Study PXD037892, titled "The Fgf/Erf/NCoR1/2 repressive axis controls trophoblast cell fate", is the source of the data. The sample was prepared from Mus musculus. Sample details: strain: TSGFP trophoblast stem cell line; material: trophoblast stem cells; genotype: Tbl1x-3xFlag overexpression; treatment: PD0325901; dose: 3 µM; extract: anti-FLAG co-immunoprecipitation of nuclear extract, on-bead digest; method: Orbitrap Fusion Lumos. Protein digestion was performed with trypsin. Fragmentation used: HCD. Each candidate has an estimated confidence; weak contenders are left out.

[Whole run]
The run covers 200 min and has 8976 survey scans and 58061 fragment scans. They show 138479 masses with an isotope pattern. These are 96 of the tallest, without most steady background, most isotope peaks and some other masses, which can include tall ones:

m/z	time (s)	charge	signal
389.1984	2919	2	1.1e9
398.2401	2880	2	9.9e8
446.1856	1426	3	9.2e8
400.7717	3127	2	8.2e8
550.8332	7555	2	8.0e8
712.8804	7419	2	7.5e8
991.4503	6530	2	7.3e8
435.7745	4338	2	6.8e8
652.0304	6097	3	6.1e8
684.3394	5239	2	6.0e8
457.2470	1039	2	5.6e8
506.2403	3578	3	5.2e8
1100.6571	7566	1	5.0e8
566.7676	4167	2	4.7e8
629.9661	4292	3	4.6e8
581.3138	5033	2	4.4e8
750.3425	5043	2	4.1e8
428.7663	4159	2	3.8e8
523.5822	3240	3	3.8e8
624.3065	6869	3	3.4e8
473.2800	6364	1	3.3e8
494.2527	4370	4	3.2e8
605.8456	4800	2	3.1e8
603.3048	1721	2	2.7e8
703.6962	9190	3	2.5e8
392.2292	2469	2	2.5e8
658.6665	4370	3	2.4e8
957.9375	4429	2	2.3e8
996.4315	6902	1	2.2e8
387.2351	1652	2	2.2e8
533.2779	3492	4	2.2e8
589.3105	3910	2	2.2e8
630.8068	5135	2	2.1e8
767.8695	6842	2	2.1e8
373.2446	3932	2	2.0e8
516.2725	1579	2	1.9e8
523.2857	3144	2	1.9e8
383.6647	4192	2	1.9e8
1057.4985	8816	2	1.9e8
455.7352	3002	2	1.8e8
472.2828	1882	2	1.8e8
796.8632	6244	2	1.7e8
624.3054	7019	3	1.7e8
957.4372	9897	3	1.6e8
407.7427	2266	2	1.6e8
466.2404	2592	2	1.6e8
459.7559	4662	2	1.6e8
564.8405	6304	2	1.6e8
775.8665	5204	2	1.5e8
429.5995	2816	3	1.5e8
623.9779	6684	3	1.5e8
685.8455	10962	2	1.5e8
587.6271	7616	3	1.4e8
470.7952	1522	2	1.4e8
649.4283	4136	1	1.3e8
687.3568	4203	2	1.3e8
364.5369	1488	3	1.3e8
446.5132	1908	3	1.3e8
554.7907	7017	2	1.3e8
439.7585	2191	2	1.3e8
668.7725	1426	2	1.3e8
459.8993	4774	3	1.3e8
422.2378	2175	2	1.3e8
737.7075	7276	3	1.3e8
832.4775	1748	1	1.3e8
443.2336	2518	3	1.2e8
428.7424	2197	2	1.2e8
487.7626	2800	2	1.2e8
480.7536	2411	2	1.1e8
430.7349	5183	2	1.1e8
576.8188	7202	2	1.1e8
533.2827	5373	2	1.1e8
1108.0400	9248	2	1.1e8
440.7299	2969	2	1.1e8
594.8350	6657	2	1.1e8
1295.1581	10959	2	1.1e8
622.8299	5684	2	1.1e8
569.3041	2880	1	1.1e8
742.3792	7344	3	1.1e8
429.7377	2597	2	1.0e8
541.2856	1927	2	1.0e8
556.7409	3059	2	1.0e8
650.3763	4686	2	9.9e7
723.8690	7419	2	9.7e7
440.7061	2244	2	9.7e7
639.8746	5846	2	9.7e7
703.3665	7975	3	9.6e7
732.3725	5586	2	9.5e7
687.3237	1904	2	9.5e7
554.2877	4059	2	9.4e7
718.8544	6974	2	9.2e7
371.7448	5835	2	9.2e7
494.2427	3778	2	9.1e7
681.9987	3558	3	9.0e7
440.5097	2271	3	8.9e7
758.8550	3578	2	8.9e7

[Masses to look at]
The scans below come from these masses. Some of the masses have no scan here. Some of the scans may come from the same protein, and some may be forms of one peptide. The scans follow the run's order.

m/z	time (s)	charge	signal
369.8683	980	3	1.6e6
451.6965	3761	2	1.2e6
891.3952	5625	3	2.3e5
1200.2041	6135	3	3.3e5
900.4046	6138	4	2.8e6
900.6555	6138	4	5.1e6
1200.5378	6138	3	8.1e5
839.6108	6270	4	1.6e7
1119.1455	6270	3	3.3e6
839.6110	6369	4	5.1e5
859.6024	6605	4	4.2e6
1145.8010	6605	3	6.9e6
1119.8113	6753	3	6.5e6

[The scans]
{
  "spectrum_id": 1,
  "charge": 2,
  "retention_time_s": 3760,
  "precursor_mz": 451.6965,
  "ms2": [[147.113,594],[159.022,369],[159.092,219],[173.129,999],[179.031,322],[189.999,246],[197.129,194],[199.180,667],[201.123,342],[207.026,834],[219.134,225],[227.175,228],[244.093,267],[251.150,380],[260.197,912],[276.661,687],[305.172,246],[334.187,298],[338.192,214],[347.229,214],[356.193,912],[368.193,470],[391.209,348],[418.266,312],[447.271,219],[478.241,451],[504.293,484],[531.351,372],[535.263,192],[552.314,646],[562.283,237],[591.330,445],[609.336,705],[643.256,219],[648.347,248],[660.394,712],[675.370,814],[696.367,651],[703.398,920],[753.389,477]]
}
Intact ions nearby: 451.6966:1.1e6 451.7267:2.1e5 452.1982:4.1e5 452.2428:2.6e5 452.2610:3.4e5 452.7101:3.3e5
Peaks accounted for: y2 219.134, y3 356.193, y5 552.314, y5²⁺ 276.661, y6 609.336, y6²⁺ 305.172, y7 696.367, y8 753.389, b2 207.026, y2-H2O 201.123, y6-H2O 591.330, y8-H2O²⁺ 368.193, a2 179.031, internal PVH 334.187, internal GPVH 391.209, internal PVHI 447.271
Top hit: C[Methylthio]GSGPVHIS
Est. probability: 99%

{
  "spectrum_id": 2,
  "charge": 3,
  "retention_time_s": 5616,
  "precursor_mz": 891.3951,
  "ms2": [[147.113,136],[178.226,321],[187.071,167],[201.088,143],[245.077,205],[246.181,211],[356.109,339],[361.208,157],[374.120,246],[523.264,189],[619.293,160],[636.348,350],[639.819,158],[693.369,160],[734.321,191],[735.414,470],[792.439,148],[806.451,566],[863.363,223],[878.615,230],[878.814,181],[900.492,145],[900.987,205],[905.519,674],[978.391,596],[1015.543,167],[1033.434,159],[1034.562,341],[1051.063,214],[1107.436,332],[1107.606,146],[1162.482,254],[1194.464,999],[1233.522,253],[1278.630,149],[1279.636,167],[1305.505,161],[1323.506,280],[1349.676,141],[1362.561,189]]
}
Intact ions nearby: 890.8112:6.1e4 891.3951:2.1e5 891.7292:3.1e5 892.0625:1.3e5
Peaks accounted for: y1 147.113, y2 246.181, y3 361.208, y5 619.293, y6 734.321, y7 863.363, y8 978.391, y9 1107.436, y10 1194.464, y11 1323.506, b5 523.264, b6 636.348, b7 735.414, b8 806.451, b9 905.519, b10 1034.562, b12 1278.630, b12²⁺ 639.819, b13 1349.676, y11-H2O 1305.505, internal DA 187.071, internal AE 201.088, internal ED 245.077, internal EED-H2O 356.109, internal EED 374.120, b12 13C 1279.636
Top hit: ISGQHLVAVEEDAESEDEDEEDVK
Est. probability: 99%

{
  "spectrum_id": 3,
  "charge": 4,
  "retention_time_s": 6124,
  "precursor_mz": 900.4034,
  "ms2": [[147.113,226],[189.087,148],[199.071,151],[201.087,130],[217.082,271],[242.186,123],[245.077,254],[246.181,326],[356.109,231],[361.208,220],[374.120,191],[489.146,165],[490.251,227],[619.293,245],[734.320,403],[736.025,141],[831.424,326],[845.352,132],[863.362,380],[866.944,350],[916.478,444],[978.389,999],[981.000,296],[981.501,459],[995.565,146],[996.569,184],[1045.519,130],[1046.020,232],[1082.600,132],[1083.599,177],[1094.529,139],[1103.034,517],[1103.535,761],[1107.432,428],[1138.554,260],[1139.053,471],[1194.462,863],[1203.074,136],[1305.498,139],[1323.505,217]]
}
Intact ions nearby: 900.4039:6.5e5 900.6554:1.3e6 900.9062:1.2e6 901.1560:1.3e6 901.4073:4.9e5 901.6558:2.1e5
Compared with scan 2, this peptide measures about 926.42 Da heavier. Shared peaks include that scan's y3, y5, y6, y7, y8, y9, y10 and y11. Shifted by that mass, divided by the ion's charge: that scan's b12²⁺ to 1103.034 (b21²⁺ here).
Peaks accounted for: y1 147.113, y2 246.181, y3 361.208, y4 490.251, y5 619.293, y6 734.320, y7 863.362, y8 978.389, y9 1107.432, y10 1194.462, y11 1323.505, b2 242.186, b16²⁺ 831.424, b17²⁺ 866.944, b18²⁺ 916.478, b19²⁺ 981.000, b20²⁺ 1045.519, b21²⁺ 1103.034, b22²⁺ 1138.554, b23²⁺ 1203.074, y7-H2O 845.352, y11-H2O 1305.498, b21-NH3²⁺ 1094.529, internal ES-CO 189.087, internal ES-H2O 199.071, internal AE 201.087, internal ES 217.082, internal ED 245.077, internal EED-H2O 356.109, internal EED 374.120, internal EDED 489.146, b19²⁺ 13C 981.501, b20²⁺ 13C 1046.020, b21²⁺ 13C 1103.535, b22²⁺ 13C 1139.053
Top hit: LKC[Trioxidation]GSGPVHISGQHLVAVEEDAESEDEDEEDVK
Est. probability: 70%
Other candidates: something else (30%)

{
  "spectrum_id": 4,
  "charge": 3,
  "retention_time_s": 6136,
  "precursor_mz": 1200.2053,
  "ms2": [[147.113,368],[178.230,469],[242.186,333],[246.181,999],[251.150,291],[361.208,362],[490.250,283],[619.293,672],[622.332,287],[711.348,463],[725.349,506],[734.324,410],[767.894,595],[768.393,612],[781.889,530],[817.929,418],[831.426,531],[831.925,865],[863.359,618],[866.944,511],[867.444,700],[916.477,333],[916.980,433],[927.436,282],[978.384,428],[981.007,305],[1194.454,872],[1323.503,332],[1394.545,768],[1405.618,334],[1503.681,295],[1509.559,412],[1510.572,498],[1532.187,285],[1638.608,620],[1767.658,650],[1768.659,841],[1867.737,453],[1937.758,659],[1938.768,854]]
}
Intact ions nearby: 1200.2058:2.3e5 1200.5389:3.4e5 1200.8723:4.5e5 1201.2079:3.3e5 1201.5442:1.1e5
Against scan 2, this peptide measures about 926.43 Da heavier. Recurring here: scan 2's y2, y3, y5, y6, y7, y8, y10 and y11.
Peaks accounted for: y1 147.113, y2 246.181, y3 361.208, y4 490.250, y5 619.293, y6 734.324, y7 863.359, y8 978.384, y10 1194.454, y11 1323.503, y12 1394.545, y13 1509.559, y14 1638.608, y15 1767.658, y17 1937.758, b2 242.186, b9 927.436, b14²⁺ 725.349, b15²⁺ 781.889, b16²⁺ 831.426, b17²⁺ 866.944, b18²⁺ 916.477, b19²⁺ 981.007, internal HI 251.150, b16²⁺ 13C 831.925, b17²⁺ 13C 867.444, b18²⁺ 13C 916.980, y13 13C 1510.572, y15 13C 1768.659, y17 13C 1938.768
Top hit: LKC[Trioxidation]GSGPVHISGQHLVAVEEDAESEDEDEEDVK
Est. probability: 80%
Other candidates: something else (20%)

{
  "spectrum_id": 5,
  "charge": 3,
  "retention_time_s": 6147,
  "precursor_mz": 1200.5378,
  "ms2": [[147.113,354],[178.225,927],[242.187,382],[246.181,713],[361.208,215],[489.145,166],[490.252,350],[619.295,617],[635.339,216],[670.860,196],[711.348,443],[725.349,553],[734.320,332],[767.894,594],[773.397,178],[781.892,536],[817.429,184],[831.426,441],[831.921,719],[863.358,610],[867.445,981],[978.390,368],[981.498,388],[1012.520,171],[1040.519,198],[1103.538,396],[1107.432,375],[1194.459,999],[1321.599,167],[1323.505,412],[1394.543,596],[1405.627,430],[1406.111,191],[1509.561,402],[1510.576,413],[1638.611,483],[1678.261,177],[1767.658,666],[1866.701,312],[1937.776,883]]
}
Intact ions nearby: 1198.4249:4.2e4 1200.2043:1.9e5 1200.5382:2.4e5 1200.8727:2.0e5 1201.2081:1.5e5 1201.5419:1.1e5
Peaks accounted for: y1 147.113, y2 246.181, y3 361.208, y4 490.252, y5 619.295, y6 734.320, y7 863.358, y8 978.390, y9 1107.432, y10 1194.459, y11 1323.505, y12 1394.543, y13 1509.561, y14 1638.611, y15 1767.658, y17 1937.776, b2 242.187, internal EDED 489.145, y13 13C 1510.576
Top hit: LKC[Methylthio]GSGPVHISGQHLVAVEEDAESEDEDEEDVK picked at isotope +3
Est. probability: 65%
Other candidates: LKC[Methylthio]GSGPVHISGQ[Deamidated]HLVAVEEDAESEDEDEEDVK picked at isotope +2 (30%)
Deamidation and a 13C precursor both add about 1 Da.

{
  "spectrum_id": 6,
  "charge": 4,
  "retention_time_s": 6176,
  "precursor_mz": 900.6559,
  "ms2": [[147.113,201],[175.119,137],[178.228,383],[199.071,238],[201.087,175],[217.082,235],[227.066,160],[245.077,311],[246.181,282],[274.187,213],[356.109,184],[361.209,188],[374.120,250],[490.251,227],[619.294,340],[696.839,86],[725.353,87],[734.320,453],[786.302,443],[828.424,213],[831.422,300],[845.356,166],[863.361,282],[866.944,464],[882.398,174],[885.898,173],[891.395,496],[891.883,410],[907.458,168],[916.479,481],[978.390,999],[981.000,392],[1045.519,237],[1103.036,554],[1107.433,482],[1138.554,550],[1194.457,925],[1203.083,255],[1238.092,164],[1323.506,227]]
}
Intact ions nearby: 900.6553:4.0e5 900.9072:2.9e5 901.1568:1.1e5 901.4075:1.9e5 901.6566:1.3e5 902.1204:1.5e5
Peaks accounted for: y1 147.113, y2 246.181, y3 361.209, y4 490.251, y5 619.294, y6 734.320, y7 863.361, y8 978.390, y9 1107.433, y10 1194.457, y11 1323.506, y24³⁺ 891.395, y7-H2O 845.356, internal ES-H2O 199.071, internal AE 201.087, internal ES 217.082, internal ED-H2O 227.066, internal ED 245.077, internal EED-H2O 356.109, internal EED 374.120
Top hit: LKC[Methylthio]GSGPVHISGQHLVAVEEDAESEDEDEEDVK picked at isotope +3
Est. probability: 85%
Other candidates: something else (15%)

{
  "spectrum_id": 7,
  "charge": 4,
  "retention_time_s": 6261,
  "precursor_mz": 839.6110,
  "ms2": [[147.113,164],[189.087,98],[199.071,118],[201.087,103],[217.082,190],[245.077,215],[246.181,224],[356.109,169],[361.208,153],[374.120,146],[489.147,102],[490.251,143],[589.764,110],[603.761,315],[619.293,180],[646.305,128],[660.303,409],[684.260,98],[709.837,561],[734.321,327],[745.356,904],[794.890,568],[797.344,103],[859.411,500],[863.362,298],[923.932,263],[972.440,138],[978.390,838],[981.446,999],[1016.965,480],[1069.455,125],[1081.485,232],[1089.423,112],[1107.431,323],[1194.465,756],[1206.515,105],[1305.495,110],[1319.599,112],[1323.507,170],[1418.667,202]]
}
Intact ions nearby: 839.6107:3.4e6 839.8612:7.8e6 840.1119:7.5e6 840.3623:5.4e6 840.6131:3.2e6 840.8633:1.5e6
Compared with scan 2, this peptide measures about 683.25 Da heavier. Recurring here: that scan's y3, y5, y6, y7, y8, y9, y10 and y11. Moved by the same mass, divided by the ion's charge: that scan's b5 to 1206.515 (b12 here), b6 to 1319.599 (b13 here), b7 to 1418.667 (b14 here), b12²⁺ to 981.446 (b19²⁺ here).
Peaks accounted for: y1 147.113, y2 246.181, y3 361.208, y4 490.251, y5 619.293, y6 734.321, y7 863.362, y8 978.390, y9 1107.431, y10 1194.465, y11 1323.507, b7 684.260, b8 797.344, b11 1069.455, b12 1206.515, b12²⁺ 603.761, b13 1319.599, b13²⁺ 660.303, b14 1418.667, b14²⁺ 709.837, b15²⁺ 745.356, b16²⁺ 794.890, b17²⁺ 859.411, b18²⁺ 923.932, b19²⁺ 981.446, b20²⁺ 1016.965, b21²⁺ 1081.485, y9-H2O 1089.423, y11-H2O 1305.495, b19-H2O²⁺ 972.440, internal ES-CO 189.087, internal ES-H2O 199.071, internal AE 201.087, internal ES 217.082, internal ED 245.077, internal EED-H2O 356.109, internal EED 374.120, internal EDED 489.147
Top hit: C[Methylthio]GSGPVHISGQHLVAVEEDAESEDEDEEDVK
Est. probability: 99%

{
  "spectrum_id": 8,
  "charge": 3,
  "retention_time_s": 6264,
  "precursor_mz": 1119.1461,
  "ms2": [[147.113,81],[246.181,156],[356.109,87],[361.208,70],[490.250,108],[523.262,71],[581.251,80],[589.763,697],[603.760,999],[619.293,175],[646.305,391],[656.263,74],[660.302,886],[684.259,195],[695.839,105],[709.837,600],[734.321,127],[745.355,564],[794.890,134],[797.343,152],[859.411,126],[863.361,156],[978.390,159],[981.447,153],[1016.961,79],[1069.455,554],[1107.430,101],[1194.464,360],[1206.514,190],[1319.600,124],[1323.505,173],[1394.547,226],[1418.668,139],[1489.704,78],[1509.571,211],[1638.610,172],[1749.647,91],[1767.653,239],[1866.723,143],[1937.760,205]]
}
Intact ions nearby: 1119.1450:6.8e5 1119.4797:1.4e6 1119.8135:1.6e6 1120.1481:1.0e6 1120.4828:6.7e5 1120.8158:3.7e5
The same neutral mass as scan 7, at another charge and at about the same time. Recurring here: that scan's y4, y5, y6, y7, y8, y9, y10 and y11.
Peaks accounted for: y1 147.113, y2 246.181, y3 361.208, y4 490.250, y5 619.293, y6 734.321, y7 863.361, y8 978.390, y9 1107.430, y10 1194.464, y11 1323.505, y12 1394.547, y13 1509.571, y14 1638.610, y15 1767.653, y16 1866.723, y17 1937.760, b7 684.259, b8 797.343, b11 1069.455, b12 1206.514, b12²⁺ 603.760, b13 1319.600, b13²⁺ 660.302, b14 1418.668, b14²⁺ 709.837, b15 1489.704, b15²⁺ 745.355, b16²⁺ 794.890, b17²⁺ 859.411, b19²⁺ 981.447, b20²⁺ 1016.961, y15-H2O 1749.647, a7 656.263
Top hit: C[Methylthio]GSGPVHISGQHLVAVEEDAESEDEDEEDVK
Est. probability: 99%

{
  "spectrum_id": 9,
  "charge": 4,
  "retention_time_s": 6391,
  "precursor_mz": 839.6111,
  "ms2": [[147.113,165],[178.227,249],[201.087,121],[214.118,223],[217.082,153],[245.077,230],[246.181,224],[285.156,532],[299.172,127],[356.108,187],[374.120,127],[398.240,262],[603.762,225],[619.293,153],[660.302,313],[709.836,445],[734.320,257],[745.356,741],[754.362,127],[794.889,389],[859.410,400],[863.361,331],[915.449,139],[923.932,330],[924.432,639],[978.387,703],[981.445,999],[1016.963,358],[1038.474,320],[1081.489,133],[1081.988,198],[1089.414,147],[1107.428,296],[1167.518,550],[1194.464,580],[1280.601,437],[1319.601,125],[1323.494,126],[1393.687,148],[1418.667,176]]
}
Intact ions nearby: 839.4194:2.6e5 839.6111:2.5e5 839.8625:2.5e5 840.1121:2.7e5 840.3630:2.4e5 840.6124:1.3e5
Same precursor as scan 7, but 2 min later. The peaks in common include that scan's y1, y2, y5, y6, y7, y8, y9 and y10.
Peaks accounted for: y1 147.113, y2 246.181, y5 619.293, y6 734.320, y7 863.361, y8 978.387, y9 1107.428, y10 1194.464, b12²⁺ 603.762, b13 1319.601, b13²⁺ 660.302, b14 1418.667, b14²⁺ 709.836, b15²⁺ 745.356, b16²⁺ 794.889, b17²⁺ 859.410, b18²⁺ 923.932, b19²⁺ 981.445, b20²⁺ 1016.963, b21²⁺ 1081.489, y9-H2O 1089.414, internal AE 201.087, internal ES 217.082, internal ED 245.077, internal EED-H2O 356.108, internal EED 374.120, b18²⁺ 13C 924.432, b21²⁺ 13C 1081.988
Top hit: C[Methylthio]GSGPVHISGQHLVAVEEDAESEDEDEEDVK
Est. probability: 99%

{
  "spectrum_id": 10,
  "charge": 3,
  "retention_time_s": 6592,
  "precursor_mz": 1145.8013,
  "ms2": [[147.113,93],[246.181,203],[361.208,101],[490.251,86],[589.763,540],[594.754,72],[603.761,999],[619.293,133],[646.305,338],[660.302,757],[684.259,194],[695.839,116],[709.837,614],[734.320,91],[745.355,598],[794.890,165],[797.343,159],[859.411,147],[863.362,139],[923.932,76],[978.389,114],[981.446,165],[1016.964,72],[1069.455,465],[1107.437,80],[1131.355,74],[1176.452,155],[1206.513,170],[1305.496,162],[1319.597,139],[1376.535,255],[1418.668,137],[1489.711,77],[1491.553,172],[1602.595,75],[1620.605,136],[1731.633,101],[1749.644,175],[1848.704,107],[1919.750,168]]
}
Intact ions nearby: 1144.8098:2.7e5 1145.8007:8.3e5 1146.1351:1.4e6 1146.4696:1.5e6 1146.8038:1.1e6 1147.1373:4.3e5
Relative to scan 8, this peptide measures about 79.97 Da heavier. The peaks in common include that scan's y2, y3, y4, y5, y6, y7, y8 and y9.
Peaks accounted for: y1 147.113, y2 246.181, y3 361.208, y4 490.251, y5 619.293, y6 734.320, y7 863.362, y8 978.389, y9 1107.437, b7 684.259, b8 797.343, b11 1069.455, b12 1206.513, b12²⁺ 603.761, b13 1319.597, b13²⁺ 660.302, b14 1418.668, b14²⁺ 709.837, b15 1489.711, b15²⁺ 745.355, b16²⁺ 794.890, b17²⁺ 859.411, b18²⁺ 923.932, b19²⁺ 981.446, b20²⁺ 1016.964, y10-H3PO4 1176.452, y11-H3PO4 1305.496, y12-H3PO4 1376.535, y13-H3PO4 1491.553, y14-H3PO4 1620.605, y15-H3PO4 1749.644, y16-H3PO4 1848.704, y17-H3PO4 1919.750, b12-H2O²⁺ 594.754
Top hit: C[Methylthio]GSGPVHISGQHLVAVEEDAES[Phospho]EDEDEEDVK
Est. probability: 98%

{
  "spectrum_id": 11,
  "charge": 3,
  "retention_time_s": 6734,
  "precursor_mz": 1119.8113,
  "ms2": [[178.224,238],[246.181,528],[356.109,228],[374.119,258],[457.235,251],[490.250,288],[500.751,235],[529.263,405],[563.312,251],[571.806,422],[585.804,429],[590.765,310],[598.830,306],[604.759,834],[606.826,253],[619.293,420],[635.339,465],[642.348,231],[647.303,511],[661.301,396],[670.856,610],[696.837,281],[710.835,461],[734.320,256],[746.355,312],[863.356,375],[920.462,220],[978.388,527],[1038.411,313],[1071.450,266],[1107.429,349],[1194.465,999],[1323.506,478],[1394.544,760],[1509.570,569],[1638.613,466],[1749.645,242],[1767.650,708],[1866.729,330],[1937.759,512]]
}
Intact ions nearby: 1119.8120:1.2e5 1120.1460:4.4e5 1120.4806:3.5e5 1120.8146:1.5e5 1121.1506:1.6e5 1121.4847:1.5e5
Compared with scan 8, this peptide measures about 2.00 Da heavier. Recurring here: scan 8's y10, y11, y12, y13, y14, y15, y16 and y17. Shifted by that mass, divided by the ion's charge: scan 8's b11 to 1071.450, b12²⁺ to 604.759, b13²⁺ to 661.301, b14²⁺ to 710.835, b15²⁺ to 746.355.
Peaks accounted for: y2 246.181, y4 490.250, y5 619.293, y6 734.320, y7 863.356, y8 978.388, y9 1107.429, y10 1194.465, y11 1323.506, y12 1394.544, y13 1509.570, y14 1638.613, y15 1767.650, y16 1866.729, y17 1937.759, b11 1071.450, b12²⁺ 604.759, b13²⁺ 661.301, b14²⁺ 710.835, b15²⁺ 746.355, y15-H2O 1749.645, internal EED-H2O 356.109, internal EED 374.119
Top hit: C[Trioxidation]GSGPVHISGQHLVAVEEDAESEDEDEEDVK
Est. probability: 75%
Other candidates: something else (25%)

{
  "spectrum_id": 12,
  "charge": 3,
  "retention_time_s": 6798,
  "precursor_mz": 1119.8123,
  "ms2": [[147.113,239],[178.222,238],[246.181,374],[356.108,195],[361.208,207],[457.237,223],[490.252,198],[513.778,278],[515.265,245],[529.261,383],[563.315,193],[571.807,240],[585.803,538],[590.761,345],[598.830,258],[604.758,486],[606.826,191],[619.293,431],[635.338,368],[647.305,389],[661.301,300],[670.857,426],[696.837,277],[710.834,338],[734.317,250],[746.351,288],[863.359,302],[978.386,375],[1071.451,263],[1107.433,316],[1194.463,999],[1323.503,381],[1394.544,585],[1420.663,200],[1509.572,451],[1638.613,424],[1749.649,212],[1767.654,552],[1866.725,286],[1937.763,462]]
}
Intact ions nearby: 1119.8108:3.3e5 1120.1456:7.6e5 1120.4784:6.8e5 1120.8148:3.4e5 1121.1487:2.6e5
Against scan 8, this peptide measures about 2.00 Da heavier. Shared peaks include that scan's y10, y11, y12, y13, y14, y15, y16 and y17. Moved by the same mass, divided by the ion's charge: scan 8's b11 to 1071.451, b12²⁺ to 604.758, b13²⁺ to 661.301, b14 to 1420.663, b14²⁺ to 710.834.
Peaks accounted for: y1 147.113, y2 246.181, y3 361.208, y4 490.252, y5 619.293, y6 734.317, y7 863.359, y8 978.386, y9 1107.433, y10 1194.463, y11 1323.503, y12 1394.544, y13 1509.572, y14 1638.613, y15 1767.654, y16 1866.725, y17 1937.763, b11 1071.451, b12²⁺ 604.758, b13²⁺ 661.301, b14 1420.663, b14²⁺ 710.834, b15²⁺ 746.351, y15-H2O 1749.649
Top hit: C[Trioxidation]GSGPVHISGQHLVAVEEDAESEDEDEEDVK
Est. probability: 75%
Other candidates: something else (25%)

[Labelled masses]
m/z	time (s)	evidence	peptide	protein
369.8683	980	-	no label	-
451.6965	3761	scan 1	C[Methylthio]GSGPVHIS	Npm1
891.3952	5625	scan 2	ISGQHLVAVEEDAESEDEDEEDVK	Npm1
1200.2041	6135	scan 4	LKC[Trioxidation]GSGPVHISGQHLVAVEEDAESEDEDEEDVK (uncertain)	Npm1, if the peptide is right
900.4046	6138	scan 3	LKC[Trioxidation]GSGPVHISGQHLVAVEEDAESEDEDEEDVK (uncertain)	Npm1, if the peptide is right
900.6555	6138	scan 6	LKC[Methylthio]GSGPVHISGQHLVAVEEDAESEDEDEEDVK picked at isotope +3	Npm1
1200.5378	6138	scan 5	LKC[Methylthio]GSGPVHISGQHLVAVEEDAESEDEDEEDVK picked at isotope +3 (uncertain)	Npm1
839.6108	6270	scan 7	C[Methylthio]GSGPVHISGQHLVAVEEDAESEDEDEEDVK	Npm1
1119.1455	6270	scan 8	C[Methylthio]GSGPVHISGQHLVAVEEDAESEDEDEEDVK	Npm1
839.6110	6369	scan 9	C[Methylthio]GSGPVHISGQHLVAVEEDAESEDEDEEDVK	Npm1
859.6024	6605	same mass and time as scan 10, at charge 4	C[Methylthio]GSGPVHISGQHLVAVEEDAES[Phospho]EDEDEEDVK	Npm1
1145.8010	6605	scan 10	C[Methylthio]GSGPVHISGQHLVAVEEDAES[Phospho]EDEDEEDVK	Npm1
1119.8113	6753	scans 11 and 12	C[Trioxidation]GSGPVHISGQHLVAVEEDAESEDEDEEDVK (uncertain)	Npm1, if the peptide is right

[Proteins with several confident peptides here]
- Scans 1, 2, 5, 6, 7, 8, 9 and 10: 4 peptides of Nucleophosmin (Npm1, Q61937). These scans cover residues 102-134 of its 292 residues. Scans 3, 4, 11 and 12 may belong here too.